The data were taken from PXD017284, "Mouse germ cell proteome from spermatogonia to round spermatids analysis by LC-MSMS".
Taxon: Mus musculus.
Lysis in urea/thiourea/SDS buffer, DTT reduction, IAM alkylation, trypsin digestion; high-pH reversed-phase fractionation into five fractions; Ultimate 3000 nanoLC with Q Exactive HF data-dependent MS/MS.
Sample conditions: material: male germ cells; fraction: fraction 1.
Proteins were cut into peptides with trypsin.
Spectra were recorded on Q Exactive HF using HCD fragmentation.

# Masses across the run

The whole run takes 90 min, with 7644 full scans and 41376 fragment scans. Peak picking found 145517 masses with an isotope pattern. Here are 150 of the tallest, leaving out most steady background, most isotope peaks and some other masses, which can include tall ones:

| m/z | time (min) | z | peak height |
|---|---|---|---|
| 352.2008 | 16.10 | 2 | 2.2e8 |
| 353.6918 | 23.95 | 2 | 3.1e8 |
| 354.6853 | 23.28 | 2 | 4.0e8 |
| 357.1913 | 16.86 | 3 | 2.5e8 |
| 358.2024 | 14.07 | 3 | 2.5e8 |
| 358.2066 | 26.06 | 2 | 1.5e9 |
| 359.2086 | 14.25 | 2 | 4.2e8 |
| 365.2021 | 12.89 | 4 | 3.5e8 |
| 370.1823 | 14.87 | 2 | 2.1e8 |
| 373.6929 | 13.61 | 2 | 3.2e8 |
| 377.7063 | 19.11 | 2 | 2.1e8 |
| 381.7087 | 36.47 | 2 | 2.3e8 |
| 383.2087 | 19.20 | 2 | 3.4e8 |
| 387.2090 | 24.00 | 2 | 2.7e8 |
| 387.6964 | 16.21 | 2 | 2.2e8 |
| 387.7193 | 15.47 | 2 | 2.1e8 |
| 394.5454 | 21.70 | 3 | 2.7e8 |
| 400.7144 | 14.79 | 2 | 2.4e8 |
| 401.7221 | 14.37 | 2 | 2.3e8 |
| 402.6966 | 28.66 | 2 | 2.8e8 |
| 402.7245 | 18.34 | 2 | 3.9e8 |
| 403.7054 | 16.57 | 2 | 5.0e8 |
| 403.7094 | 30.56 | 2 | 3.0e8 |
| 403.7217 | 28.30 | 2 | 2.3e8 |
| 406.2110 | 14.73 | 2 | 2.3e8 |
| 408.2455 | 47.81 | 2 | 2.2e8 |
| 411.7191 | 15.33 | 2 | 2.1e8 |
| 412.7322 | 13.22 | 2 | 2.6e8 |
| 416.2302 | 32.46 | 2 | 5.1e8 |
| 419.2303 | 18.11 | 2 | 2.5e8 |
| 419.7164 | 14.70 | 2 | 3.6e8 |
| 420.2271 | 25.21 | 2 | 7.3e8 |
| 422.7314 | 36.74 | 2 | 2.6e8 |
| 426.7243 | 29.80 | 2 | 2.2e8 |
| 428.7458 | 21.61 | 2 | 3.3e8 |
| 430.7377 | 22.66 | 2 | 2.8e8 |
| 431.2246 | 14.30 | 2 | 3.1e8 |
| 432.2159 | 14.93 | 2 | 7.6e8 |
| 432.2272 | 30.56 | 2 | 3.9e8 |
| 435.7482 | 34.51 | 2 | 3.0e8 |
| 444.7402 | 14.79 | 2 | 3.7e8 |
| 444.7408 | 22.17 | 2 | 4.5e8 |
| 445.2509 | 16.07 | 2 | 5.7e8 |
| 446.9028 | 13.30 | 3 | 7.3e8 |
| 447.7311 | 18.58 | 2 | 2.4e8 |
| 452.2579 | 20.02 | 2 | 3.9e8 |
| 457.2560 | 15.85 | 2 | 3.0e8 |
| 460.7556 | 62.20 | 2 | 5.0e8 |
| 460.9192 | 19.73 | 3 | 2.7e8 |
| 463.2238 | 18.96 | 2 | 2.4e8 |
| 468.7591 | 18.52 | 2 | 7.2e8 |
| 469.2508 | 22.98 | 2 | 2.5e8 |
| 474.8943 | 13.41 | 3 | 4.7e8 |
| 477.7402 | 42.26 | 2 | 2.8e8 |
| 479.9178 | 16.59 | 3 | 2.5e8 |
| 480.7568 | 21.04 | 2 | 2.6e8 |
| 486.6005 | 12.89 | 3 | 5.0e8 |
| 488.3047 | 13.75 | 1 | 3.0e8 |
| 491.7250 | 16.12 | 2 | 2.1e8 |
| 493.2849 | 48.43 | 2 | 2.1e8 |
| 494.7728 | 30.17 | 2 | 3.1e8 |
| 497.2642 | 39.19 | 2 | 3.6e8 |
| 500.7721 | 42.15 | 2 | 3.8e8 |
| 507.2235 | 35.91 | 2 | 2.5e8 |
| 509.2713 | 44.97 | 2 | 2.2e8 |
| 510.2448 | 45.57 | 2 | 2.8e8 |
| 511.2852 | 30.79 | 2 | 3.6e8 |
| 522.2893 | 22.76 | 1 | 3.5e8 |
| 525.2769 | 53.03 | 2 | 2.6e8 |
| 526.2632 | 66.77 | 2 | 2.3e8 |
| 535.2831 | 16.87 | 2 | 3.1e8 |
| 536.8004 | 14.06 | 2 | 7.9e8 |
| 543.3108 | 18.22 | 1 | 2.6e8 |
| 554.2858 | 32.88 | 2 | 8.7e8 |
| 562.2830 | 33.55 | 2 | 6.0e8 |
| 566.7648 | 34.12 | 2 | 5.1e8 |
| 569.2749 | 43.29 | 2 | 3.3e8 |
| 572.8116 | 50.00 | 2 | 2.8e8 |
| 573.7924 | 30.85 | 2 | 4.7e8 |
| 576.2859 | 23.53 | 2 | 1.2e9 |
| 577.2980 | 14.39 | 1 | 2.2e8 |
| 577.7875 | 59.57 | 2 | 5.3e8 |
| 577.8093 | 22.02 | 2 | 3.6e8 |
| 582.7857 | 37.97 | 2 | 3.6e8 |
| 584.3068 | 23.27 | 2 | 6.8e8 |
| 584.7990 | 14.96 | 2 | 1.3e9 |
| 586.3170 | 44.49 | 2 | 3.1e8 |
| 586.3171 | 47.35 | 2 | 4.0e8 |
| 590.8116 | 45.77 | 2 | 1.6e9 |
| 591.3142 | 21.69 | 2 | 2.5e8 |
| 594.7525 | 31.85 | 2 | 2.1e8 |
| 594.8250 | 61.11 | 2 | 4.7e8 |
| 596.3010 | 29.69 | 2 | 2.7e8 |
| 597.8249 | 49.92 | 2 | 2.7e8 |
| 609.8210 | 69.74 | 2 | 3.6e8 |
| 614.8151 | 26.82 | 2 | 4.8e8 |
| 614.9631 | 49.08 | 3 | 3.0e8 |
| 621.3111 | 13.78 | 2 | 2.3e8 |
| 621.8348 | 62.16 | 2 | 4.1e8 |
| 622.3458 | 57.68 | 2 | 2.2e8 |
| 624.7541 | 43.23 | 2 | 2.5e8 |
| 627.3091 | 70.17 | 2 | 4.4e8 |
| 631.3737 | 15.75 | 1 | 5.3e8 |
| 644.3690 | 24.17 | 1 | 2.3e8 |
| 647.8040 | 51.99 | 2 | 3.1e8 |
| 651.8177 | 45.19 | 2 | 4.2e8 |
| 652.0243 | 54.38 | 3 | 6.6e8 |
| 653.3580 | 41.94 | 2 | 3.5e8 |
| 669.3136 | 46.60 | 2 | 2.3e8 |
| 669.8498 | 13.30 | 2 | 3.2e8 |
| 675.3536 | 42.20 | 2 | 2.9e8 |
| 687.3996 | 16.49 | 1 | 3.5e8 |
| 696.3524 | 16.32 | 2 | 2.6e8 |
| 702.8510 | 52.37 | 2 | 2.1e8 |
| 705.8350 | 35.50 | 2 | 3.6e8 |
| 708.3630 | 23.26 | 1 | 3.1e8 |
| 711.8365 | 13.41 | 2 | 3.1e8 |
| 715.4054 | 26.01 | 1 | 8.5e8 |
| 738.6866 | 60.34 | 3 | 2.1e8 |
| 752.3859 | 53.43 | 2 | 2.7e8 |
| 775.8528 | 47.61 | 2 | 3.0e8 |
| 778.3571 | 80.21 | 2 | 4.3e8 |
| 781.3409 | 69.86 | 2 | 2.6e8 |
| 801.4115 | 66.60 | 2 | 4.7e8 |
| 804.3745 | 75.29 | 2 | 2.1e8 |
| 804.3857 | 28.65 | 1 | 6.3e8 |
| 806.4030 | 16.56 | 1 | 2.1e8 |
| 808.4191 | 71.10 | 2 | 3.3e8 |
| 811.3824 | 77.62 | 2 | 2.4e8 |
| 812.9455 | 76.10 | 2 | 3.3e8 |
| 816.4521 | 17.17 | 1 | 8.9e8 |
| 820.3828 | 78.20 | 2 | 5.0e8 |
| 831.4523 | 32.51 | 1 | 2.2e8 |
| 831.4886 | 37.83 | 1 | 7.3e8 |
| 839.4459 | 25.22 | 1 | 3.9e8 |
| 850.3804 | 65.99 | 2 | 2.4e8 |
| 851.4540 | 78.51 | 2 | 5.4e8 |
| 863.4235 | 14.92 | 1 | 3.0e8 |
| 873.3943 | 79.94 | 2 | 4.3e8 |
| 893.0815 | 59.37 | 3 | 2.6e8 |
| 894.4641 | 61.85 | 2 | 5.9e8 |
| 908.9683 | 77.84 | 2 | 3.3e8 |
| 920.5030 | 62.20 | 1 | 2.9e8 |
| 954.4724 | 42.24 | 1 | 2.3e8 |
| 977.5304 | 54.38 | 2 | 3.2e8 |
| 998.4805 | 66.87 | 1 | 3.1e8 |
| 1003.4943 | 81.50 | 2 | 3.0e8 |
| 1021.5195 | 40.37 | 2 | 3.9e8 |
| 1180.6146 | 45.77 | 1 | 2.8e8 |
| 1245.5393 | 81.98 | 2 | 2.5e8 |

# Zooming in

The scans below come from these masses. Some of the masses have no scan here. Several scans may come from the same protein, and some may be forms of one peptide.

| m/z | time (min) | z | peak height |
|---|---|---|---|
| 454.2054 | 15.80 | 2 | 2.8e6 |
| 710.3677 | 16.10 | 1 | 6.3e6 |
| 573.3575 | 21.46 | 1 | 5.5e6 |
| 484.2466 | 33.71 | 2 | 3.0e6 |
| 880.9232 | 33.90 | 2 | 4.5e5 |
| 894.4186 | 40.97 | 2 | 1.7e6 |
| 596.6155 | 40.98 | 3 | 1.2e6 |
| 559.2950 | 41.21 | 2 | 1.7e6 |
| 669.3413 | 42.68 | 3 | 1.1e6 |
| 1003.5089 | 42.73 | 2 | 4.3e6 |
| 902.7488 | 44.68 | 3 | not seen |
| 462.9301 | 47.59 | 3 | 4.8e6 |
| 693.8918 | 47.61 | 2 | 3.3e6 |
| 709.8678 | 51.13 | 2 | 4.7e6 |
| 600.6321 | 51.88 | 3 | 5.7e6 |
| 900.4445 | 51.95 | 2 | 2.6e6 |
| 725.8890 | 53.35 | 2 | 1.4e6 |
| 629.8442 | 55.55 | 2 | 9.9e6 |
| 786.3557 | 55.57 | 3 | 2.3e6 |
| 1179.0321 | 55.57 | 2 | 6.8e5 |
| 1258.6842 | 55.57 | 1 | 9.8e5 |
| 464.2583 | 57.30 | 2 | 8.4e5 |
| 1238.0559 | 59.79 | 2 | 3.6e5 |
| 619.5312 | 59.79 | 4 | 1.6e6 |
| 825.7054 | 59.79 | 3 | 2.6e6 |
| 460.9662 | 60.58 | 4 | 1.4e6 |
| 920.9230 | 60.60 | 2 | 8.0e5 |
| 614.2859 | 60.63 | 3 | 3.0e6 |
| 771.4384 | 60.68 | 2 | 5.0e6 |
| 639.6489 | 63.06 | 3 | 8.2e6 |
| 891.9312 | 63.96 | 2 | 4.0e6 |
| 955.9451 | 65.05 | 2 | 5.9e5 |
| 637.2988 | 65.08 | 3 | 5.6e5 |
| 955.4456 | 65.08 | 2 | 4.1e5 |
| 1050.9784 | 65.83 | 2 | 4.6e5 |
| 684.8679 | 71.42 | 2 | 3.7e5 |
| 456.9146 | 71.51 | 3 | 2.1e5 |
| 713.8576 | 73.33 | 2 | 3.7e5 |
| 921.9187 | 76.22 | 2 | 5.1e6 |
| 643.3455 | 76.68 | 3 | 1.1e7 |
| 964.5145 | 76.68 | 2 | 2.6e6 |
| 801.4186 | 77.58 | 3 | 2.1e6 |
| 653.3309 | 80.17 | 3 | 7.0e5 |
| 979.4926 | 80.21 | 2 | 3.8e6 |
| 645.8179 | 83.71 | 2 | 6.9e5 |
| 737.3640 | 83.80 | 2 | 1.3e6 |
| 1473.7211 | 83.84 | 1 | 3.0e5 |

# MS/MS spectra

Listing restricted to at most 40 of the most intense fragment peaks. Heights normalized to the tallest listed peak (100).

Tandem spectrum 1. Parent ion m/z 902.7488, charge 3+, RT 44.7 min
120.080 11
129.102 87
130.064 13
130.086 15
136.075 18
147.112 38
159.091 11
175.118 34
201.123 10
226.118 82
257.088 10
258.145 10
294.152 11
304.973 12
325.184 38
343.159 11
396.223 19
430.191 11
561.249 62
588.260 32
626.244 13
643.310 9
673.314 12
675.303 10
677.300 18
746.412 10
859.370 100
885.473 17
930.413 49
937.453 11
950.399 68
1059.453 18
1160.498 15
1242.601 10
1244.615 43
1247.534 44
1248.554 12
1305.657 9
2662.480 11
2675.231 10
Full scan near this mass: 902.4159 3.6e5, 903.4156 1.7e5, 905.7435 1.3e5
Ion assignments: y1 +K (147.112), y5 (561.249), y8 +PSN (859.370), y8²⁺ (430.191), y9 +A (930.413), y10 +E (1059.453), y11 +T (1160.498), y12 +S (1247.534), b8 (950.399), b10²⁺ +PQ (588.260), b12²⁺ +VA (673.314), y1-H2O (129.102), y1-NH3 (130.086), int LS (201.123), int QP (226.118), int PQV (325.184), int PQVA (396.223), int PEHNAQ (677.300), immonium W (159.091)
Best hit: WSPEHNAQPQVALSTEAPSNPDDSK as its M+1 isotope
Estimated probability: 0.90
Competing matches: nothing close
From: Protein Shroom4 (Shroom4, Q1W617)

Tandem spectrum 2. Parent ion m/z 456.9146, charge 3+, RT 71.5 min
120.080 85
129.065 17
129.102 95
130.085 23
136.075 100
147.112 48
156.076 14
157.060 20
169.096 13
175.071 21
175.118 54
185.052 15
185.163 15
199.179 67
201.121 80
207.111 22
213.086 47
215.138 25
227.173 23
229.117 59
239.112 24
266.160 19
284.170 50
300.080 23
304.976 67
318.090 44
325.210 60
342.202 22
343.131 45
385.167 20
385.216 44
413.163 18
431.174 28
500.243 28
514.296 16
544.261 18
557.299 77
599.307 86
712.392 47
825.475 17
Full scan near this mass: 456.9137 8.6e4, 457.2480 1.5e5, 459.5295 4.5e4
Ion assignments: y1 +K (147.112), y2 +H (284.170), y3 +T (385.216), y4 +D (500.243), y5 +V (599.307), y6 +L (712.392), y7 +L (825.475), b3 +N[Deamidated]SD (318.090), b4 +L (431.174), b5 +L (544.261), y1-H2O (129.102), y1-NH3 (130.085), y2-H2O (266.160), b2-H2O (185.052), b3-H2O (300.080), b4-H2O (413.163), a2 (175.071), int DLL (342.202)
Best hit: N[Deamidated]SDLLLLVDTHK
Estimated probability: 0.98
Competing matches: nothing close
From: Protein GOLM2 (Golm2, Q6P2L7)

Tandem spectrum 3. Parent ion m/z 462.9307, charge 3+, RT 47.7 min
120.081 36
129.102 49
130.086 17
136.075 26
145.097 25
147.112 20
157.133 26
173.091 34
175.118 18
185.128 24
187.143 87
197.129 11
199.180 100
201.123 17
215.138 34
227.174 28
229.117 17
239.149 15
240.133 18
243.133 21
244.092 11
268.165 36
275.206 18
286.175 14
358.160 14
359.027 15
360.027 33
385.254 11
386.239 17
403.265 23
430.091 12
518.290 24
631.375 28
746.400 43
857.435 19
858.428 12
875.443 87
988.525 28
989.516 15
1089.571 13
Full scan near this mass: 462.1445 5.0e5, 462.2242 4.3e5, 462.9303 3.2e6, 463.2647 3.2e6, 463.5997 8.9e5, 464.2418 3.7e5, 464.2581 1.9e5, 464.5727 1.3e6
Ion assignments: y1 +K (147.112), y2 +K (275.206), y3 +Q (403.265), y4 +D (518.290), y5 +L (631.375), y6 +D (746.400), y7 +E (875.443), y8 +I (988.525), y9 +T (1089.571), b2 +IL (227.174), y1-H2O (129.102), y1-NH3 (130.086), y3-H2O (385.254), y3-NH3 (386.239), y7-H2O (857.435), a2 (199.180), int AT-CO (145.097), int LA-CO (157.133), int AT (173.091), int LA (185.128), int TI-CO (187.143), int TI-H2O (197.129), int DL-CO (201.123), int TI (215.138), int DL (229.117), int IE (243.133), int DQ (244.092), int LAT-H2O (268.165), int LAT (286.175), int IED (358.160)
Best hit: ILATIEDLDQKK
Estimated probability: 0.99
Competing matches: nothing close
From: Structural maintenance of chromosomes protein 2 (Smc2, Q8CG48)

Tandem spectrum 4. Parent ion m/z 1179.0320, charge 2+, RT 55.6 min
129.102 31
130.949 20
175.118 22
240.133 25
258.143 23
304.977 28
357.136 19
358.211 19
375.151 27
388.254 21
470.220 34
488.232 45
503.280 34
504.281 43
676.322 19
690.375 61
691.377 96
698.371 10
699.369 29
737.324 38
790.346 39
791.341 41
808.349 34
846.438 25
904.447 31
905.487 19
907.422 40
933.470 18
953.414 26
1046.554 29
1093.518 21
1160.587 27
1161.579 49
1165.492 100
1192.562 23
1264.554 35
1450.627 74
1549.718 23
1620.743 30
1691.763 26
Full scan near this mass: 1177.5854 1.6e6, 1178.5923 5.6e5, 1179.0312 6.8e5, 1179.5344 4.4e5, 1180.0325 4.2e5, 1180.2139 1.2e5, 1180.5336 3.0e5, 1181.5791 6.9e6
Ion assignments: y1 +R (175.118), y8 (953.414), y10 +PD (1165.492), y11 +V (1264.554), y12 +W (1450.627), y13 +V (1549.718), b7 (737.324), b8 +A (808.349), b9 +V (907.422), b10 +W (1093.518), b11 +V (1192.562), b15 (1620.743), b16 +A (1691.763), b8-H2O (790.346), b8-NH3 (791.341), a3 (258.143)
Best hit: TPSNEHAAVWVPDSEATVC[Carbamidomethyl]MR
Estimated probability: 0.90
Competing matches: nothing close
From: Pleckstrin homology domain-containing family F member 2 (Plekhf2, Q91WB4)

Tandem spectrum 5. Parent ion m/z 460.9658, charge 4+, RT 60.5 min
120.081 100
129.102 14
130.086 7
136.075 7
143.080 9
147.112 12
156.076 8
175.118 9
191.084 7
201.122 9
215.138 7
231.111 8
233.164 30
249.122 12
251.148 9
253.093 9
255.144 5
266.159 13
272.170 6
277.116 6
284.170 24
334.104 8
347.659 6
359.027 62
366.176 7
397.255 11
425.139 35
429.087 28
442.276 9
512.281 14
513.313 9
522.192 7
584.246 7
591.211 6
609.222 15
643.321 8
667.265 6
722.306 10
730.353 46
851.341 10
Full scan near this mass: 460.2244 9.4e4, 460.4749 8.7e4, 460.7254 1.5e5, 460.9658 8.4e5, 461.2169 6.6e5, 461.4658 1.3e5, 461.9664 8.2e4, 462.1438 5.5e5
Ion assignments: y1 +K (147.112), y2 +H (284.170), y3 +L (397.255), y4 +D (512.281), y5 +M (643.321), y6 +S (730.353), b6 (609.222), b7 +L (722.306), b8 +E (851.341), y1-H2O (129.102), y1-NH3 (130.086), y2-H2O (266.159), b6-H2O (591.211), int IS (201.122), int EF-CO (249.122), int LH (251.148), int HD (253.093), int EF (277.116), int SMD (334.104), int DLH (366.176), int HDGD (425.139), int PHDGD (522.192), immonium F (120.081)
Best hit: SPHDGDLEFISMDLHK
Estimated probability: 0.99
Competing matches: nothing close
From: Serine/threonine-protein kinase VRK3 (Vrk3, Q8K3G5)

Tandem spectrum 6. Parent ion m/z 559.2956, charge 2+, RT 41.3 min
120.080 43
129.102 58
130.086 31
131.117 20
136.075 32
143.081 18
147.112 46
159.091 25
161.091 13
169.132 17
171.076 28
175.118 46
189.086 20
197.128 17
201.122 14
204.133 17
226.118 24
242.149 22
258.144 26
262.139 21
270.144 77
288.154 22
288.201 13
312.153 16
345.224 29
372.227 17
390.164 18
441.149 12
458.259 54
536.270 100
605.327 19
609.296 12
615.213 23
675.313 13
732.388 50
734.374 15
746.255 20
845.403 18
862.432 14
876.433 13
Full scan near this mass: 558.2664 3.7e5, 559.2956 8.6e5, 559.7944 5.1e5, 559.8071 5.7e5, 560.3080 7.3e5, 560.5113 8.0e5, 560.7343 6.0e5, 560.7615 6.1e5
Ion assignments: y1 +K (147.112), y2 +D (262.139), y4 +PV (458.259), y5 +F (605.327), y6 +E (734.374), y7 +Q (862.432), b2 +AA (143.081), y1-H2O (129.102), y1-NH3 (130.086), y7-NH3 (845.403), int PVD (312.153), immonium F (120.080)
Best hit: AAIQEFPVDK
Estimated probability: 0.99
Competing matches: nothing close
From: Protein Shroom4 (Shroom4, Q1W617)

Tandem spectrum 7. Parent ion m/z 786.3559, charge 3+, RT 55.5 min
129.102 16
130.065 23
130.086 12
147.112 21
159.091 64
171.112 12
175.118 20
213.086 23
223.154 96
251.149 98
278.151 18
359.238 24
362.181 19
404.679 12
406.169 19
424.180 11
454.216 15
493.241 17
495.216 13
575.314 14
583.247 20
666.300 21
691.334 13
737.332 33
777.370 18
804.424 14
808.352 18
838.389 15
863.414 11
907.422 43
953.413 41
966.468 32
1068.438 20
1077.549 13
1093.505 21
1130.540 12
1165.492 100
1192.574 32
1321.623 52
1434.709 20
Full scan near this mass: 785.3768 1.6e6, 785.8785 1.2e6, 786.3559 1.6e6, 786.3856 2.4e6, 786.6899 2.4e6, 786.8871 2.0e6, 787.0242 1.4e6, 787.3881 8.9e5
Same neutral mass as scan 4, in a different charge state and at about the same time. Shared peaks include that scan's b7, b8, b9, b10, b11, y1, y8 and y10.
Ion assignments: y1 +R (175.118), y5 (666.300), y8 +SEA (953.413), y9 +D (1068.438), y10 +P (1165.492), y10²⁺ (583.247), b7 (737.332), b8 +A (808.352), b8²⁺ (404.679), b9 +V (907.422), b9²⁺ (454.216), b10 +W (1093.505), b11 +V (1192.574), a2 (171.112), int PD (213.086), immonium W (159.091)
Best hit: TPSNEHAAVWVPDSEATVC[Carbamidomethyl]MR
Estimated probability: 0.90
Competing matches: nothing close
From: Pleckstrin homology domain-containing family F member 2 (Plekhf2, Q91WB4)
Likely interfering peptide: HLEDTLEQLNTMK, charge 2, m/z 786.39; its peaks: y1 (147.112), b2 (251.149), y2 (278.151), y4 (493.241), b4 (495.216), b7 (838.389), y9 (1077.549), y11 (1321.623), y12 (1434.709)

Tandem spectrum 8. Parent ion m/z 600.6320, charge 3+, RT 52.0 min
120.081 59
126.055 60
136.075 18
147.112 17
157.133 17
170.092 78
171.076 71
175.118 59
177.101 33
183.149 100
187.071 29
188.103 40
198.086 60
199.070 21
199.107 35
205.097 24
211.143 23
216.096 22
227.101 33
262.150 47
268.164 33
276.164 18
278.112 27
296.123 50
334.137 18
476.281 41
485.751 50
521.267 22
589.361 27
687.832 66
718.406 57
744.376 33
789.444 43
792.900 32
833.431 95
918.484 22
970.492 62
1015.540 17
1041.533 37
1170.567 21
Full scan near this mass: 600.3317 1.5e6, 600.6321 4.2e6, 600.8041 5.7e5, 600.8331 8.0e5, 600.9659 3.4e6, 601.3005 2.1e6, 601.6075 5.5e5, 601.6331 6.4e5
Ion assignments: y1 +R (175.118), y2 +T (276.164), y4 +TV (476.281), y5 +I (589.361), y6 +E (718.406), y7 +D (833.431), y8 +H (970.492), y8²⁺ (485.751), y9 +A (1041.533), y9²⁺ (521.267), y10 +E (1170.567), y12²⁺ +GF (687.832), y13²⁺ +L (744.376), y14²⁺ +P (792.900), b2 +QS (216.096), b2-H2O (198.086), b2-NH3 (199.070), b3-NH3 (296.123), a2 (188.103), int GF-CO (177.101), int PL-CO (183.149), int GF (205.097), int PL (211.143), int PLG (268.164), int GFE (334.137), immonium F (120.081)
Best hit: QSPLGFEAHDEITVTR
Estimated probability: 0.99
Competing matches: nothing close
From: Structural maintenance of chromosomes protein 2 (Smc2, Q8CG48)

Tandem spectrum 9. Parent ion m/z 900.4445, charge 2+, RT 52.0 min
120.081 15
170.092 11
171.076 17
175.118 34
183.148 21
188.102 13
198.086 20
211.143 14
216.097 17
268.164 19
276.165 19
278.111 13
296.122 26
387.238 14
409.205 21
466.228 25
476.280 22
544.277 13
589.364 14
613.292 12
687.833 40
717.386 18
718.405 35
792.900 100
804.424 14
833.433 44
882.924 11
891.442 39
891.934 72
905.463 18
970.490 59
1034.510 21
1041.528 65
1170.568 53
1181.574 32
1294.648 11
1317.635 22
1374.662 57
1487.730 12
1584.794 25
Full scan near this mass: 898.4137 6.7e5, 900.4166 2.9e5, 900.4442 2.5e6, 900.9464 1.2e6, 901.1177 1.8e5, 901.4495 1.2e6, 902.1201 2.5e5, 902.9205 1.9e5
The same neutral mass as scan 8, in a different charge state and at about the same time. The peaks in common include scan 8's y5, y6, y7, y8, y9, y10, y12²⁺ and y14²⁺.
Ion assignments: y1 +R (175.118), y2 +T (276.165), y4 +TV (476.280), y5 +I (589.364), y6 +E (718.405), y7 +D (833.433), y8 +H (970.490), y9 +A (1041.528), y10 +E (1170.568), y11 +F (1317.635), y12 +G (1374.662), y12²⁺ (687.833), y13 +L (1487.730), y14 +P (1584.794), y14²⁺ (792.900), b2 +QS (216.097), b2-H2O (198.086), b3-NH3 (296.122), b4-NH3 (409.205), b5-NH3 (466.228), b6-NH3 (613.292), a2 (188.102), precursor-H2O²⁺ (891.442), precursor-NH3²⁺ (891.934), int PL-CO (183.148), int PL (211.143), int PLG (268.164), int PLGFE (544.277), immonium F (120.081)
Best hit: QSPLGFEAHDEITVTR
Estimated probability: 0.99
Competing matches: nothing close
From: Structural maintenance of chromosomes protein 2 (Smc2, Q8CG48)
Likely interfering peptide: SDSDTLFETSPSSVATR, charge 2, m/z 900.41; its peaks: y7 (717.386), y9 (905.463), y10 (1034.510), y11 (1181.574)

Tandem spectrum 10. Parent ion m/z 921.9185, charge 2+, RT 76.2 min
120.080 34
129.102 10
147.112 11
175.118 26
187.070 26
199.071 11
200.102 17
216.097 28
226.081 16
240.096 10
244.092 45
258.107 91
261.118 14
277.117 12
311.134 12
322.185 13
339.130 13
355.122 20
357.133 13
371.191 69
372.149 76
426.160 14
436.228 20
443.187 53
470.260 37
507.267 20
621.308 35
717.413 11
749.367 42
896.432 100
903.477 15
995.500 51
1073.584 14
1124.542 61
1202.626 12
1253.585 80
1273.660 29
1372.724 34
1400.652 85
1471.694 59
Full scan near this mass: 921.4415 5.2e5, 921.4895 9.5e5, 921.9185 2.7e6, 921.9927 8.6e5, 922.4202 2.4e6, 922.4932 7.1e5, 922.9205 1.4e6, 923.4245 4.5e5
Ion assignments: y1 +R (175.118), y2 +F (322.185), y3 +N (436.228), y4 +A (507.267), y5 +N (621.308), y6 +Q (749.367), y7 +F (896.432), y8 +V (995.500), y9 +E (1124.542), y10 +E (1253.585), y11 +F (1400.652), y12 +A (1471.694), b2 +NE (244.092), b3 +Q (372.149), b4 +A (443.187), b2-H2O (226.081), b3-NH3 (355.122), b4-NH3 (426.160), a2 (216.097), int QA (200.102), int FE (277.117), immonium F (120.080)
Best hit: NEQAFEEVFQNANFR
Estimated probability: 0.99
Competing matches: nothing close
From: Replication protein A 70 kDa DNA-binding subunit (Rpa1, Q8VEE4)
Likely interfering peptide: DAALVVAEAVADKAELEK, charge 2, m/z 921.49; its peaks: y1 (147.112), b2 (187.070), b3 (258.107), b4 (371.191), b5 (470.260), y6 (717.413), y8 (903.477), y10 (1073.584), y11 (1202.626), y12 (1273.660), y13 (1372.724)

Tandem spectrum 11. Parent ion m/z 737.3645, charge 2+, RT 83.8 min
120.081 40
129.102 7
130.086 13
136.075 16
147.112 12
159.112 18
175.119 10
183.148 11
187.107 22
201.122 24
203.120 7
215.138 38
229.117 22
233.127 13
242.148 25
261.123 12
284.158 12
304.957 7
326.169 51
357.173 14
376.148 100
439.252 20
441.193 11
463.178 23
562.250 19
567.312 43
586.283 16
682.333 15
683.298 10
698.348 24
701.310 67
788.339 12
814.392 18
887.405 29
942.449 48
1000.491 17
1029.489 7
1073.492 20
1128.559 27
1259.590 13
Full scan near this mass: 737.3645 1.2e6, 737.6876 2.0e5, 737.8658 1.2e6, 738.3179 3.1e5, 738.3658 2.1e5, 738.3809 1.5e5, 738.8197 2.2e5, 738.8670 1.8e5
Ion assignments: y2 +VP (215.138), b2 +VS (187.107), b3 +P (284.158), b5 +YD (562.250), b8 +PLD (887.405), b9 +L (1000.491), b10 +Q (1128.559), b11 +M (1259.590), a2 (159.112), int DPL (326.169), int DLQ (357.173), int PYD (376.148), int PLDL (439.252), int DPLD (441.193), int SPYD (463.178), int PLDLQ (567.312), int PYDPL (586.283), int PLDLQM (698.348), int PYDPLD (701.310), immonium Y (136.075)
Best hit: VSPYDPLDLQMVP
Estimated probability: 0.99
Competing matches: nothing close
From: Serine/threonine-protein kinase VRK3 (Vrk3, Q8K3G5)

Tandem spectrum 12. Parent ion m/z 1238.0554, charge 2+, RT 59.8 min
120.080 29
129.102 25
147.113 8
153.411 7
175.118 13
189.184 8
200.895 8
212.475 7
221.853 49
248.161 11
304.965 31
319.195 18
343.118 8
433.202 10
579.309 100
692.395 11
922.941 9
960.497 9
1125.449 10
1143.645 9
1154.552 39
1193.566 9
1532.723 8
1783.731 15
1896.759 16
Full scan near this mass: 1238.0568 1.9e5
Ion assignments: y1 +K (147.113), y3 +TA (319.195), y5 +PY (579.309), y6 +L (692.395), y8 +MH (960.497), b15 (1783.731), y1-H2O (129.102)
Best hit: MSLQTDEDEHSIEMHLPYTAK
Estimated probability: 0.90
Competing matches: nothing close
From: Protein MEMO1 (Memo1, Q91VH6)

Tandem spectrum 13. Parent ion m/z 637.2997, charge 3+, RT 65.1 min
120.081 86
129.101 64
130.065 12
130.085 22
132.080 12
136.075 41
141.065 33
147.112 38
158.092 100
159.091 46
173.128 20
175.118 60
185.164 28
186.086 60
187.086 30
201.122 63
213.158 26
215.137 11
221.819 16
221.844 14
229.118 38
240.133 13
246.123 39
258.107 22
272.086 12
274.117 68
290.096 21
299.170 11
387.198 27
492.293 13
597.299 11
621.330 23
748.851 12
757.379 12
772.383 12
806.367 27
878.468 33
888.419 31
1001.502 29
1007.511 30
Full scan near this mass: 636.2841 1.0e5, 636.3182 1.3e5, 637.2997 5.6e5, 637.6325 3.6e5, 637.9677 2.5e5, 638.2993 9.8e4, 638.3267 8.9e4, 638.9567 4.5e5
Ion assignments: y1 +R (175.118), y4 +LGF (492.293), y5 +E (621.330), y7 +EK (878.468), y8 +E (1007.511), y9²⁺ +W (597.299), y12²⁺ +TSD (748.851), y13²⁺ +D (806.367), b2 +NA (186.086), b3 +I (299.170), a2 (158.092), int ID-CO (201.122), int ID (229.118), immonium F (120.081), immonium W (159.091)
Best hit: NAIDTSDWEEKELGFR
Estimated probability: 0.99
Competing matches: nothing close
From: Adrenocortical dysplasia protein (Acd, Q5EE38)

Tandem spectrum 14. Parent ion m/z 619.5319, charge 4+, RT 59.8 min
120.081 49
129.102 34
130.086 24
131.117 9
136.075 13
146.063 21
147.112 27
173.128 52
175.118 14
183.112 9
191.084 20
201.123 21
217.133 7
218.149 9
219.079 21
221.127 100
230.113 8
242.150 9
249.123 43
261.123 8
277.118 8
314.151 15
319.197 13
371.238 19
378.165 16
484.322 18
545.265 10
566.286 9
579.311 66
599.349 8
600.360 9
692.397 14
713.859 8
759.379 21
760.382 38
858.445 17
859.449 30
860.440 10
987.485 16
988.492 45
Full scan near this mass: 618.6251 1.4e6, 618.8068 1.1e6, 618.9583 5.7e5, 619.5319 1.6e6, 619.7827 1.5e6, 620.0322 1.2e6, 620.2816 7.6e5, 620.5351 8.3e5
Same neutral mass as scan 12, at another charge and at about the same time. Recurring here: scan 12's y1, y3, y5 and y6.
Ion assignments: y1 +K (147.112), y2 +A (218.149), y3 +T (319.197), y5 +PY (579.311), y6 +L (692.397), y12²⁺ (713.859), b2 +MS (219.079), y1-H2O (129.102), y1-NH3 (130.086), y2-NH3 (201.123), b3-H2O (314.151), a2 (191.084), immonium Y (136.075)
Best hit: MSLQTDEDEHSIEMHLPYTAK
Estimated probability: 0.90
Competing matches: nothing close
From: Protein MEMO1 (Memo1, Q91VH6)

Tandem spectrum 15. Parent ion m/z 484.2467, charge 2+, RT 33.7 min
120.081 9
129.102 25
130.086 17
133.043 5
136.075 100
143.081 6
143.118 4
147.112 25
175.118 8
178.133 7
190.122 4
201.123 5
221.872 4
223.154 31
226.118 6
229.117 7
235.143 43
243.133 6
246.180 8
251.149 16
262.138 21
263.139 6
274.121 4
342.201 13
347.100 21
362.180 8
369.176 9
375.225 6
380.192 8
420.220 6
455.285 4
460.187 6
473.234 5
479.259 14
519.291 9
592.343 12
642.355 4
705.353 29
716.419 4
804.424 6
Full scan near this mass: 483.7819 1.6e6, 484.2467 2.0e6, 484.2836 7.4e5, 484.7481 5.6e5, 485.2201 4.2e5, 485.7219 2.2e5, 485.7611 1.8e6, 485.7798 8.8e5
Ion assignments: y1 +K (147.112), y2 +V (246.180), y4 +C[Carbamidomethyl]I (519.291), y6 +GE (705.353), y7 +V (804.424), b2 +YV (263.139), y1-H2O (129.102), y1-NH3 (130.086), a2 (235.143), int C[Carbamidomethyl]I (274.121), int GEC[Carbamidomethyl] (347.100), int GEC[Carbamidomethyl]I (460.187), immonium C(cam) (133.043), immonium Y (136.075)
Best hit: YVGEC[Carbamidomethyl]IVK
Estimated probability: 0.99
Competing matches: nothing close
From: Transforming acidic coiled-coil-containing protein 3 (Tacc3, Q9JJ11)
Likely interfering peptide: HIEVLIDK, charge 2, m/z 483.78; its peaks: b2 (251.149), y2 (262.138), y3 (375.225), b3 (380.192), b4 (479.259), b5 (592.343), y6 (716.419)

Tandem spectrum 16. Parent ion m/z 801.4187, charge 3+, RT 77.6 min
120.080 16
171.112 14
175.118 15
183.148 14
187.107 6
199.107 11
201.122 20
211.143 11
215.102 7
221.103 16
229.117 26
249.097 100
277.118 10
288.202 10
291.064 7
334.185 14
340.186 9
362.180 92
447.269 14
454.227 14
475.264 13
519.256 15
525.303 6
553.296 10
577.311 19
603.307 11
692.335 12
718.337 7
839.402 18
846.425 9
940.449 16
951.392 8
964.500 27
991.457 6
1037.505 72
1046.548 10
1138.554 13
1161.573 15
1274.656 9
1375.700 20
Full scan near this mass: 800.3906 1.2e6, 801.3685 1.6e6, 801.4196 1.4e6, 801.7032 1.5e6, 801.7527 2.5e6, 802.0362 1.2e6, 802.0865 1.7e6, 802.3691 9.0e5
Ion assignments: y1 +R (175.118), y2 +L (288.202), y5 +EGE (603.307), y6 +D (718.337), y7 +K (846.425), y9 +SI (1046.548), y10 +D (1161.573), y11 +I (1274.656), y12 +T (1375.700), y17²⁺ (964.500), b2 +[Gln->pyro-Glu]-QH (249.097), b3 +I (362.180), b4 +I (475.264), a2 (221.103), a3 (334.185), a4 (447.269), int IP-CO (183.148), int VT (201.122), int IP (211.143), int ID (229.117), int PLE (340.186), int PLEN (454.227), int PLENV (553.296)
Best hit: [Gln->pyro-Glu]-QHIIPLENVTIDSIKDEGELR
Estimated probability: 0.99
Competing matches: nothing close
From: Pleckstrin homology domain-containing family F member 2 (Plekhf2, Q91WB4)

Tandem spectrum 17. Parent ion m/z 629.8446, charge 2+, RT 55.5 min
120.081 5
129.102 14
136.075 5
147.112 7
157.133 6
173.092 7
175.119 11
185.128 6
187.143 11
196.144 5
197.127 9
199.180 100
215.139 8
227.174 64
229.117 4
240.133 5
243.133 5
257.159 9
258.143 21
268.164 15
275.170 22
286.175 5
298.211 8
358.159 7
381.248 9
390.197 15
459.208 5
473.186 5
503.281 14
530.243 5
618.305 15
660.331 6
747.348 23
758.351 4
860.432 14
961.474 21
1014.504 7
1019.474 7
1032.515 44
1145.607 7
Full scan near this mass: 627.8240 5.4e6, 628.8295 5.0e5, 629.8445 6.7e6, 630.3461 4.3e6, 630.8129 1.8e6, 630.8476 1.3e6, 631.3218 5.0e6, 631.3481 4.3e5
Relative to scan 3, this peptide measures about 128.10 Da lighter. The peaks in common include that scan's b2 and y1. Shifted by that mass: scan 3's y3 to 275.170 (y2 here), y4 to 390.197 (y3 here), y5 to 503.281 (y4 here), y6 to 618.305 (y5 here), y7 to 747.348 (y6 here).
Ion assignments: y1 +K (147.112), y2 +Q (275.170), y3 +D (390.197), y4 +L (503.281), y5 +D (618.305), y6 +E (747.348), y7 +I (860.432), y8 +T (961.474), y9 +A (1032.515), y10 +L (1145.607), b2 +IL (227.174), b3 +A (298.211), y1-H2O (129.102), y2-H2O (257.159), y2-NH3 (258.143), y9-H2O (1014.504), b4-H2O (381.248), a2 (199.180), int LA-CO (157.133), int AT (173.092), int LA (185.128), int TI-CO (187.143), int TI-H2O (197.127), int TI (215.139), int DL (229.117), int IE (243.133), int LAT-H2O (268.164), int LAT (286.175), int IED (358.159), int TIED (459.208), int EDLD (473.186)
Best hit: ILATIEDLDQK
Estimated probability: 0.99
Competing matches: nothing close
From: Structural maintenance of chromosomes protein 2 (Smc2, Q8CG48)

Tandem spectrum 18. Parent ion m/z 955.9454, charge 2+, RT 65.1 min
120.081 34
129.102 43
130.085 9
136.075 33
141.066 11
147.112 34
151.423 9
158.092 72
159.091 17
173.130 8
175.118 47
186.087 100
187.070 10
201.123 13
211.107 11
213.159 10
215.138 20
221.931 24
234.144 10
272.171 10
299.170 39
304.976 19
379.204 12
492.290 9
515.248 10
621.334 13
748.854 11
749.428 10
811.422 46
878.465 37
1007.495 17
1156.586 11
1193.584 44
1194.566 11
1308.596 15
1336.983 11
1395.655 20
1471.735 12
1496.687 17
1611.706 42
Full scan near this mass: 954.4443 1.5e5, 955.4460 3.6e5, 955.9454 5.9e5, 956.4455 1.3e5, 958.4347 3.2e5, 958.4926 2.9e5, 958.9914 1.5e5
Ion assignments: y1 +R (175.118), y3 +GF (379.204), y4 +L (492.290), y5 +E (621.334), y6 +K (749.428), y7 +E (878.465), y8 +E (1007.495), y9 +W (1193.584), y10 +D (1308.596), y11 +S (1395.655), y12 +T (1496.687), y12²⁺ (748.854), y13 +D (1611.706), b2 +NA (186.087), b3 +I (299.170), b5 +DT (515.248), a2 (158.092), immonium F (120.081), immonium W (159.091)
Best hit: NAIDTSDWEEKELGFR as its M+1 isotope
Estimated probability: 0.99
Competing matches: nothing close
From: Adrenocortical dysplasia protein (Acd, Q5EE38)

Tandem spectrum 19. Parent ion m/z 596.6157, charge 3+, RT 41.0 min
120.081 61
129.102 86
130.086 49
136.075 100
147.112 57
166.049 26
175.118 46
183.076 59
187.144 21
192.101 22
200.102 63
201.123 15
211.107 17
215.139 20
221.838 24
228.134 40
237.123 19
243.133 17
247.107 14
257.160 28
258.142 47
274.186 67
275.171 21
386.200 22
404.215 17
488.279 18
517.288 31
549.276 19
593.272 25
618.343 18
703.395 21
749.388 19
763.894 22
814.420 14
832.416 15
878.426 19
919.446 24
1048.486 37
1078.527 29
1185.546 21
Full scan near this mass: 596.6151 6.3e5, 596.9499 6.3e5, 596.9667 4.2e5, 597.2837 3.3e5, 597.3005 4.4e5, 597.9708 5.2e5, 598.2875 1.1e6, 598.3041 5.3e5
Ion assignments: y1 +K (147.112), y2 +Q (275.171), y3 +E (404.215), y5 +TL (618.343), y6 +M (749.388), y7 +E (878.426), b2 +AQ (200.102), y1-H2O (129.102), y1-NH3 (130.086), y2-H2O (257.160), y2-NH3 (258.142), y3-H2O (386.200), b2-NH3 (183.076)
Best hit: AQMQNHSLEMTLEQK
Estimated probability: 0.99
Competing matches: nothing close
From: Transforming acidic coiled-coil-containing protein 3 (Tacc3, Q9JJ11)

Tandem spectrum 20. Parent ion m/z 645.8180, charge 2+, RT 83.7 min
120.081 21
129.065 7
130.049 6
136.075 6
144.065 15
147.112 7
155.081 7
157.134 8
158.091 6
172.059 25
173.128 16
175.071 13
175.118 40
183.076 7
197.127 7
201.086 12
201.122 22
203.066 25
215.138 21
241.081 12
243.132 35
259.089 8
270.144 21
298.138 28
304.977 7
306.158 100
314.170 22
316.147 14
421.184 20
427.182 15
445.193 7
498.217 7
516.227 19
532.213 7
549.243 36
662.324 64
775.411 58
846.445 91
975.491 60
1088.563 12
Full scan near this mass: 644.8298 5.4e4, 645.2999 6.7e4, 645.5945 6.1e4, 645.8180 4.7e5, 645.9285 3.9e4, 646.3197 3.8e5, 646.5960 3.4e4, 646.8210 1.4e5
Ion assignments: y1 +R (175.118), y2 +M (306.158), y3 +D (421.184), y4 +Q (549.243), y5 +L (662.324), y6 +L (775.411), y7 +A (846.445), y8 +E (975.491), y9 +L (1088.563), b2 +N[Deamidated]S (203.066), b3 +L (316.147), b4 +E (445.193), b5 +A (516.227), y1-NH3 (158.091), y4-NH3 (532.213), b3-H2O (298.138), b4-H2O (427.182), b5-H2O (498.217), a2 (175.071), int SL-CO (173.128), int EA-H2O (183.076), int EA (201.086), int SL (201.122), int LE-CO (215.138), int LE (243.132), int LEA (314.170)
Best hit: N[Deamidated]SLEALLQDMR
Estimated probability: 0.98
Competing matches: nothing close
From: Serine/threonine-protein kinase VRK3 (Vrk3, Q8K3G5)

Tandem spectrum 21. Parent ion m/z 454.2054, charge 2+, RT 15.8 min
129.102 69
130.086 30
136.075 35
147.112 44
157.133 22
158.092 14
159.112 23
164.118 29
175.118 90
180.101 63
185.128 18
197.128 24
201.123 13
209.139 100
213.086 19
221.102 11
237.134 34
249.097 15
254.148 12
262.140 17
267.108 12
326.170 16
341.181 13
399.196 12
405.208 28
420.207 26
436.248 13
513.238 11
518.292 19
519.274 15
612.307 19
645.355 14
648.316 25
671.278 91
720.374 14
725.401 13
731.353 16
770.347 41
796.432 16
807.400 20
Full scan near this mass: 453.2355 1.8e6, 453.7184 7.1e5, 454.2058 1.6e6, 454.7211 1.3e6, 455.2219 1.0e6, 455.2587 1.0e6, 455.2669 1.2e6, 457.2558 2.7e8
Ion assignments: y1 +R (175.118), y5 (671.278), y6 +V (770.347), b2 +HV (237.134), y1-NH3 (158.092), a2 (209.139), immonium Y (136.075)
Best hit: HVSMYDR
Estimated probability: 0.80
Competing matches: nothing close
From: General transcription factor 3C polypeptide 5 (Gtf3c5, Q8R2T8), if the peptide is right

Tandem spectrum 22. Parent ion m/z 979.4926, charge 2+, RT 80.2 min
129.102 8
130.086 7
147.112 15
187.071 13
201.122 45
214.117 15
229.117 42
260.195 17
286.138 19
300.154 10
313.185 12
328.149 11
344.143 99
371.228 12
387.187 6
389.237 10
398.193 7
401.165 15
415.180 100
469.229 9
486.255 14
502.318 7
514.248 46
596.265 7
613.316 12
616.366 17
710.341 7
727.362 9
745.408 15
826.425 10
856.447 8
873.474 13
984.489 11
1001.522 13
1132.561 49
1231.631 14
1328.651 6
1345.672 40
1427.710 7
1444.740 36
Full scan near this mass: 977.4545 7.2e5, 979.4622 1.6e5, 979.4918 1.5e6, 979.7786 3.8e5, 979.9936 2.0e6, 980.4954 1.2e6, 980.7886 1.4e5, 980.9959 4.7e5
Ion assignments: y1 +K (147.112), y2 +L (260.195), y3 +E (389.237), y4 +L (502.318), y5 +N (616.366), y6 +E (745.408), y8 +QQ (1001.522), y9 +M (1132.561), y10 +V (1231.631), y11 +N (1345.672), y12 +V (1444.740), b2 +DL (229.117), b3 +D (344.143), b4 +A (415.180), b5 +V (514.248), b6 +V (613.316), b7 +N (727.362), b8 +V (826.425), y1-H2O (129.102), y1-NH3 (130.086), y3-H2O (371.228), y8-NH3 (984.489), y11-NH3 (1328.651), y12-NH3 (1427.710), a2 (201.122), a4 (387.187), a5 (486.255), int DA (187.071), int VN (214.117), int DAV (286.138), int LDA (300.154), int VVN (313.185)
Best hit: DLDAVVNVMQQENLELK
Estimated probability: 0.99
Competing matches: nothing close
From: Transforming acidic coiled-coil-containing protein 3 (Tacc3, Q9JJ11)

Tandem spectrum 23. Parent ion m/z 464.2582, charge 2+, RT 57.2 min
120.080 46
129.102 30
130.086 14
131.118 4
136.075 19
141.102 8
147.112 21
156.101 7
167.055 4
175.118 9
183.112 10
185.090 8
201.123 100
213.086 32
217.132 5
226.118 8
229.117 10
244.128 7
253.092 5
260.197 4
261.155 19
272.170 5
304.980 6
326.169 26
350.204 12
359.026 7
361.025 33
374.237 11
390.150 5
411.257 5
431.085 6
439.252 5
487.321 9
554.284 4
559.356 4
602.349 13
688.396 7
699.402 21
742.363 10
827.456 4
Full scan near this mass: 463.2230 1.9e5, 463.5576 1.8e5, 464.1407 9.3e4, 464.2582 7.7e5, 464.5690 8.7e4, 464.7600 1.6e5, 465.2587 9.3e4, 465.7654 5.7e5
Ion assignments: y1 +K (147.112), y2 +N (261.155), y3 +L (374.237), y4 +I (487.321), y5 +D (602.349), y6 +P (699.402), y6²⁺ (350.204), b2 +DL (229.117), b3 +P (326.169), b5 +DI (554.284), y1-H2O (129.102), y1-NH3 (130.086), y2-NH3 (244.128), a2 (201.123), int PD-CO (185.090), int PD (213.086), int LPDI (439.252)
Best hit: DLPDILNK
Estimated probability: 0.99
Competing matches: nothing close
From: Ral GTPase-activating protein subunit alpha-1 (Ralgapa1, Q6GYP7)

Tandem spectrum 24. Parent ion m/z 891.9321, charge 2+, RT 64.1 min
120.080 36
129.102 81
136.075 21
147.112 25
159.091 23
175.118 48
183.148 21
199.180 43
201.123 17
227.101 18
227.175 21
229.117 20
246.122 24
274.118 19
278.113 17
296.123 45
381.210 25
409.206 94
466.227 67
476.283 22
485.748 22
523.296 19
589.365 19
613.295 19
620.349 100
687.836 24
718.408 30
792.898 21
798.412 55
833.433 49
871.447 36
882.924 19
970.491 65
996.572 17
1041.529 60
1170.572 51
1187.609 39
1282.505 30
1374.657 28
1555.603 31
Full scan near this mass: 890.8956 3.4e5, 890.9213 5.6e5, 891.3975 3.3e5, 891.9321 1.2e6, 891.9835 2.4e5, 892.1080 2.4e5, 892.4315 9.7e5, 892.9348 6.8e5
Against scan 8, the neutral mass is about 17.02 Da lighter. Recurring here: that scan's y6, y7, y8, y8²⁺, y9, y10, y12²⁺ and y14²⁺.
Ion assignments: y1 +R (175.118), y4 +TVT (476.283), y5 +I (589.365), y6 +E (718.408), y7 +D (833.433), y8 +H (970.491), y8²⁺ (485.748), y9 +A (1041.529), y10 +E (1170.572), y12 +GF (1374.657), y12²⁺ (687.836), y14²⁺ +PL (792.898), b3 +[Gln->pyro-Glu]-QSP (296.123), b4 +L (409.206), b5 +G (466.227), b6 +F (613.295), b3-H2O (278.113), a4 (381.210), precursor-H2O²⁺ (882.924), int TV (201.123), immonium F (120.080)
Best hit: [Gln->pyro-Glu]-QSPLGFEAHDEITVTR
Estimated probability: 0.99
Competing matches: nothing close
From: Structural maintenance of chromosomes protein 2 (Smc2, Q8CG48)

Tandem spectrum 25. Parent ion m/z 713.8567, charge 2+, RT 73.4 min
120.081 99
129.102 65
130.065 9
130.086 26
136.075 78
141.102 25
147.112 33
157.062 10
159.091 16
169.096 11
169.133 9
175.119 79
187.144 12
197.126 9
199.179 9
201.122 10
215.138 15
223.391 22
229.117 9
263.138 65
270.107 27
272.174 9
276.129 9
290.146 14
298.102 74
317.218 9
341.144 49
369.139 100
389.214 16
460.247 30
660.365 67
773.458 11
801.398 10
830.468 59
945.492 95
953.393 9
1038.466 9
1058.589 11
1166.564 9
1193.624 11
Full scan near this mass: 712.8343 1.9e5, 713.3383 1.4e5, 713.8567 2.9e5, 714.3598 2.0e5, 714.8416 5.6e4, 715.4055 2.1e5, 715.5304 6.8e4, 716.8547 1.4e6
Ion assignments: y1 +R (175.119), y2 +D (290.146), y3 +V (389.214), y4 +A (460.247), y6 +TV (660.365), y7 +I (773.458), y8 +G (830.468), y9 +D (945.492), y10 +L (1058.589), b3 +[Gln->pyro-Glu]-QDA (298.102), b4 +A (369.139), a3 (270.107), a4 (341.144), int IT-CO (187.144), int IT-H2O (197.126), int TV (201.122), int IT (215.138), int LD (229.117)
Best hit: [Gln->pyro-Glu]-QDAALDGITVAVDR
Estimated probability: 0.99
Competing matches: nothing close
From: Synaptosomal-associated protein 47 (Snap47, Q8R570)

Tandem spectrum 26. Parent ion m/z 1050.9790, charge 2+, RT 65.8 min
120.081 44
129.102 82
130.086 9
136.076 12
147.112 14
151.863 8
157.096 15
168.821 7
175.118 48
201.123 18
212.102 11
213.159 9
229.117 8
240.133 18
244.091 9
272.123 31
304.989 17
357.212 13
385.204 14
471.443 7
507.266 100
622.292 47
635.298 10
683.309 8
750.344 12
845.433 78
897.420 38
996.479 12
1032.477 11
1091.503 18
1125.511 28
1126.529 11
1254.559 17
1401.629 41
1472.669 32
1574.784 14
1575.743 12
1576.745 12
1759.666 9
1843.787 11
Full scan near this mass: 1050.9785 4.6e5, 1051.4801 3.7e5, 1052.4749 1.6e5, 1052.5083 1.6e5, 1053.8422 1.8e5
Ion assignments: y1 +R (175.118), y4 +ANF (507.266), y5 +N[Deamidated] (622.292), y6 +Q (750.344), y7 +F (897.420), y8 +V (996.479), y9 +E (1125.511), y10 +E (1254.559), y11 +F (1401.629), y12 +A (1472.669), y15 +NEQ (1843.787), b2-H2O (240.133), b6-NH3 (683.309), int EV-CO (201.123), int EV (229.117), int NE (244.091), immonium F (120.081)
Best hit: EKNEQAFEEVFQN[Deamidated]ANFR
Estimated probability: 0.98
Competing matches: nothing close
From: Replication protein A 70 kDa DNA-binding subunit (Rpa1, Q8VEE4)

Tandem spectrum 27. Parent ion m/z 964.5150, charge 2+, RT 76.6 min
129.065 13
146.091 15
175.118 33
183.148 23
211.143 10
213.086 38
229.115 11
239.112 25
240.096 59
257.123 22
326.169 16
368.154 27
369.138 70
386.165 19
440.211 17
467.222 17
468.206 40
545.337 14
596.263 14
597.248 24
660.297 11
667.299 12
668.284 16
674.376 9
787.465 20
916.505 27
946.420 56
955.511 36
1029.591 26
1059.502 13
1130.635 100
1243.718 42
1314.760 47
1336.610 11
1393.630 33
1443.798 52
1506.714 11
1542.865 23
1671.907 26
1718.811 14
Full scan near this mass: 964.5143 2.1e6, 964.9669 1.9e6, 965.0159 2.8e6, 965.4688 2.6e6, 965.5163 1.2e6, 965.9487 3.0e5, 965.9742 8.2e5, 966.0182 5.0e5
Ion assignments: y1 +R (175.118), y4 +ELK (545.337), y5 +E (674.376), y6 +L (787.465), y7 +E (916.505), y8 +L (1029.591), y9 +T (1130.635), y10 +I (1243.718), y11 +A (1314.760), y12 +E (1443.798), y13 +V (1542.865), y14 +E (1671.907), b2 +QQ (257.123), b3 +E (386.165), b2-H2O (239.112), b2-NH3 (240.096), b3-H2O (368.154), b3-NH3 (369.138), b4-H2O (467.222), b4-NH3 (468.206), b5-H2O (596.263), b5-NH3 (597.248), b6-H2O (667.299), b6-NH3 (668.284), precursor-H2O²⁺ (955.511), int EV (229.115)
Best hit: QQEVEAITLELEELKR
Estimated probability: 0.99
Competing matches: nothing close
From: Structural maintenance of chromosomes protein 2 (Smc2, Q8CG48)

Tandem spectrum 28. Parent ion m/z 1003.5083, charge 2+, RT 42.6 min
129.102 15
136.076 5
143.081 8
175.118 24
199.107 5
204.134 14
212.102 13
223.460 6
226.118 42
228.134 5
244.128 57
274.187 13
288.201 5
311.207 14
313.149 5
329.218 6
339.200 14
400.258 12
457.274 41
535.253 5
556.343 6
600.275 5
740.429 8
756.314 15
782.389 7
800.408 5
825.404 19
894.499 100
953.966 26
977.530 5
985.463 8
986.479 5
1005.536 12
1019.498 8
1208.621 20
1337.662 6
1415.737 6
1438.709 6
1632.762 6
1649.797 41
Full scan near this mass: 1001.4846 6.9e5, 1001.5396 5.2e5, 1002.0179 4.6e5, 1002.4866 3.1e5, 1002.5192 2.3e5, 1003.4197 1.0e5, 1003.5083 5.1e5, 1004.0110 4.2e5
Ion assignments: y2 +GK (204.134), y4 +PV (400.258), y5 +G (457.274), y6 +V (556.343), y8 +PS (740.429), y10 +PG (894.499), y13 +GEQ (1208.621), y14 +E (1337.662), y15 +T (1438.709), y17 +PN (1649.797), y17²⁺ (825.404), b2 +AA (143.081), b3 +T (244.128), y1-H2O (129.102), y11-NH3 (1005.536), b3-H2O (226.118), b4-H2O (339.200), int PN (212.102), int PNT (313.149)
Best hit: AATLPNTEGEQPGPSVGPVGK
Estimated probability: 0.99
Competing matches: nothing close
From: Nitric oxide synthase-interacting protein (Nosip, Q9D6T0)

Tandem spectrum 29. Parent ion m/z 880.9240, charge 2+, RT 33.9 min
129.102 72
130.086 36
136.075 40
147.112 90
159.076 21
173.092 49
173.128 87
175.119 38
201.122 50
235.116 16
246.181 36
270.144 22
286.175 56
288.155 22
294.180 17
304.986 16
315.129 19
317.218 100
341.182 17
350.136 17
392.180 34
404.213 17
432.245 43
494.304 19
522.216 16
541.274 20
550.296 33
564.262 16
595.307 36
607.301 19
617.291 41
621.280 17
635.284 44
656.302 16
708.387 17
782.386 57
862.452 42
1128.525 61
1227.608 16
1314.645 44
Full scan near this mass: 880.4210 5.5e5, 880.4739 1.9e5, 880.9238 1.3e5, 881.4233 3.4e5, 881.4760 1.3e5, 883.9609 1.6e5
Ion assignments: y1 +K (147.112), y3 +QE (404.213), y4 +H (541.274), y5 +D (656.302), y10 (1128.525), y11 +V (1227.608), y12 +S (1314.645), b2 +SI (201.122), b3 +S (288.155), y1-H2O (129.102), y1-NH3 (130.086), b3-H2O (270.144), b4-H2O (341.182), a2 (173.128)
Best hit: SISASSVGSSLQDHQEK as its M+1 isotope
Estimated probability: 0.99
Competing matches: nothing close
From: Centrosomal protein of 68 kDa (Cep68, Q8C0D9)

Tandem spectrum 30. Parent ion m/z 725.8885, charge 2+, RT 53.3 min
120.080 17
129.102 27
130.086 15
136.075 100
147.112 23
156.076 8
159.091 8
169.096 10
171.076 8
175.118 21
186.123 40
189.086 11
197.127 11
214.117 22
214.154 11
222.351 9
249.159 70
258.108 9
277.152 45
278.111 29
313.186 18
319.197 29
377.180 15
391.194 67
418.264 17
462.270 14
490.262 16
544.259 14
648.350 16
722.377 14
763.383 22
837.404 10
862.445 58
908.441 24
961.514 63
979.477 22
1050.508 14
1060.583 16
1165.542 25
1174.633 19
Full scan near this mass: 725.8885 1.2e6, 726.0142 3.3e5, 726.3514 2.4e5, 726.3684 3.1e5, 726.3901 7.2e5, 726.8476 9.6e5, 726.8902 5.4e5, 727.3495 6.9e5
Ion assignments: y1 +K (147.112), y3 +TA (319.197), y4 +V (418.264), y6 +TE (648.350), y7 +D (763.383), y8 +V (862.445), y9 +V (961.514), y10 +V (1060.583), y11 +N (1174.633), b2 +LY (277.152), b3 +N (391.194), b4 +V (490.262), y1-H2O (129.102), y1-NH3 (130.086), a2 (249.159), a4 (462.270), int NV-CO (186.123), int NV (214.117), int YN (278.111), int NVV (313.186), int YNV (377.180), immonium Y (136.075)
Best hit: LYNVVVDTEVTAK
Estimated probability: 0.99
Competing matches: nothing close
From: Structural maintenance of chromosomes protein 2 (Smc2, Q8CG48)
Likely interfering peptide: TSVDAAADYVEGVR, charge 2, m/z 726.85; its peaks: y1 (175.118), b2 (189.086), y6 (722.377), y7 (837.404), y8 (908.441), y9 (979.477), y11 (1165.542)

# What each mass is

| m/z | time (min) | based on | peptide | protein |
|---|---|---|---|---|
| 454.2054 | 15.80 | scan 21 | HVSMYDR (uncertain) | Gtf3c5, if the peptide is right |
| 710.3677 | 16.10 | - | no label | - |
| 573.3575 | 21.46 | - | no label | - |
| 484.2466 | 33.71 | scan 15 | YVGEC[Carbamidomethyl]IVK | Tacc3 |
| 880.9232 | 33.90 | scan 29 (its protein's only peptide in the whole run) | SISASSVGSSLQDHQEK as its M+1 isotope | Cep68 (rests on one peptide) |
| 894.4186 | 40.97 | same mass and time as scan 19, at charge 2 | AQMQNHSLEMTLEQK | Tacc3 |
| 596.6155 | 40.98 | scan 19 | AQMQNHSLEMTLEQK | Tacc3 |
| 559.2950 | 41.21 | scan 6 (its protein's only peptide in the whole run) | AAIQEFPVDK | Shroom4 (rests on one peptide) |
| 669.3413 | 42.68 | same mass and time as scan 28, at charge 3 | AATLPNTEGEQPGPSVGPVGK | Nosip |
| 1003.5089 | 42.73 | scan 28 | AATLPNTEGEQPGPSVGPVGK | Nosip |
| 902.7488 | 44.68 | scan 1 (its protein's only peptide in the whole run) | WSPEHNAQPQVALSTEAPSNPDDSK as its M+1 isotope | Shroom4 (rests on one peptide) |
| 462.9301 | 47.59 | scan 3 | ILATIEDLDQKK | Smc2 |
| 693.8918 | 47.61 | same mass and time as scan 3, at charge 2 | ILATIEDLDQKK | Smc2 |
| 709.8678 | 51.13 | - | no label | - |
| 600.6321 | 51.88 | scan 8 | QSPLGFEAHDEITVTR | Smc2 |
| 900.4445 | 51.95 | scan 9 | QSPLGFEAHDEITVTR | Smc2 |
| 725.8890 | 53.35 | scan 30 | LYNVVVDTEVTAK | Smc2 |
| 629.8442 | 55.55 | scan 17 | ILATIEDLDQK | Smc2 |
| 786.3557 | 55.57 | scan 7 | TPSNEHAAVWVPDSEATVC[Carbamidomethyl]MR | Plekhf2 |
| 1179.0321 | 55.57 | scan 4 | TPSNEHAAVWVPDSEATVC[Carbamidomethyl]MR | Plekhf2 |
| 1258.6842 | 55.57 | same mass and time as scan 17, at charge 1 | ILATIEDLDQK | Smc2 |
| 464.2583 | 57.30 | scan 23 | DLPDILNK | Ralgapa1 |
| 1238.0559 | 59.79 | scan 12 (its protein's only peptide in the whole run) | MSLQTDEDEHSIEMHLPYTAK | Memo1 (rests on one peptide) |
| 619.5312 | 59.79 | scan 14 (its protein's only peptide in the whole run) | MSLQTDEDEHSIEMHLPYTAK | Memo1 (rests on one peptide) |
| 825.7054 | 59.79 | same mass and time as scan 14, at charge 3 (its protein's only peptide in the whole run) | MSLQTDEDEHSIEMHLPYTAK | Memo1 (rests on one peptide) |
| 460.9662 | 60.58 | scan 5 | SPHDGDLEFISMDLHK | Vrk3 |
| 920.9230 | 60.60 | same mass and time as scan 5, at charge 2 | SPHDGDLEFISMDLHK | Vrk3 |
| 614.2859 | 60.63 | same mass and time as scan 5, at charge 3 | SPHDGDLEFISMDLHK | Vrk3 |
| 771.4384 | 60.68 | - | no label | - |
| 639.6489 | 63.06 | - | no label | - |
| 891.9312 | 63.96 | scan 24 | [Gln->pyro-Glu]-QSPLGFEAHDEITVTR | Smc2 |
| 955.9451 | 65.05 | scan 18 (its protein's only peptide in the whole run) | NAIDTSDWEEKELGFR as its M+1 isotope | Acd (rests on one peptide) |
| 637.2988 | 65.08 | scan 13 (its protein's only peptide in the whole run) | NAIDTSDWEEKELGFR | Acd (rests on one peptide) |
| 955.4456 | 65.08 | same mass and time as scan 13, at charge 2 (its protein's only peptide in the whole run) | NAIDTSDWEEKELGFR | Acd (rests on one peptide) |
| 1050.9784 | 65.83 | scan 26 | EKNEQAFEEVFQN[Deamidated]ANFR | Rpa1 |
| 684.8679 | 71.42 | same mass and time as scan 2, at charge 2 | N[Deamidated]SDLLLLVDTHK | Golm2 |
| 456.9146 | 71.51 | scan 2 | N[Deamidated]SDLLLLVDTHK | Golm2 |
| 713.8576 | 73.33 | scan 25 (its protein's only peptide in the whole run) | [Gln->pyro-Glu]-QDAALDGITVAVDR | Snap47 (rests on one peptide) |
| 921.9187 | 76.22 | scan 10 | NEQAFEEVFQNANFR | Rpa1 |
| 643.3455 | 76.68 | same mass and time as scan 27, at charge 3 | QQEVEAITLELEELKR | Smc2 |
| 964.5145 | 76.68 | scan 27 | QQEVEAITLELEELKR | Smc2 |
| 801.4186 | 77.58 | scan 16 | [Gln->pyro-Glu]-QHIIPLENVTIDSIKDEGELR | Plekhf2 |
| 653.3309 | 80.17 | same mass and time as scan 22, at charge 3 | DLDAVVNVMQQENLELK | Tacc3 |
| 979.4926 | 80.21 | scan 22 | DLDAVVNVMQQENLELK | Tacc3 |
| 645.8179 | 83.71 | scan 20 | N[Deamidated]SLEALLQDMR | Vrk3 |
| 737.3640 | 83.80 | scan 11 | VSPYDPLDLQMVP | Vrk3 |
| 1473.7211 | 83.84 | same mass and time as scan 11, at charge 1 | VSPYDPLDLQMVP | Vrk3 |

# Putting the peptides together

- Scans 1 and 6: 2 peptides of Protein Shroom4 (Shroom4, Q1W617). These scans cover residues 721-745 and 953-962 of its 1475 residues.
- Scans 3, 8, 9, 17, 24, 27 and 30: 5 peptides of Structural maintenance of chromosomes protein 2 (Smc2, Q8CG48). These scans cover residues 90-105, 549-561, 816-831 and 1015-1026 of its 1191 residues.
- Scans 4, 7 and 16: 2 peptides of Pleckstrin homology domain-containing family F member 2 (Plekhf2, Q91WB4). These scans cover residues 77-97 and 140-160 of its 249 residues.
- Scans 5, 11 and 20: 3 peptides of Serine/threonine-protein kinase VRK3 (Vrk3, Q8K3G5). These scans cover residues 327-342 and 430-453 of its 453 residues.
- Scans 10 and 26: 2 peptides of Replication protein A 70 kDa DNA-binding subunit (Rpa1, Q8VEE4). These scans cover residues 561-577 of its 623 residues.
- Scans 15, 19 and 22: 3 peptides of Transforming acidic coiled-coil-containing protein 3 (Tacc3, Q9JJ11). These scans cover residues 433-449, 542-549 and 596-610 of its 631 residues.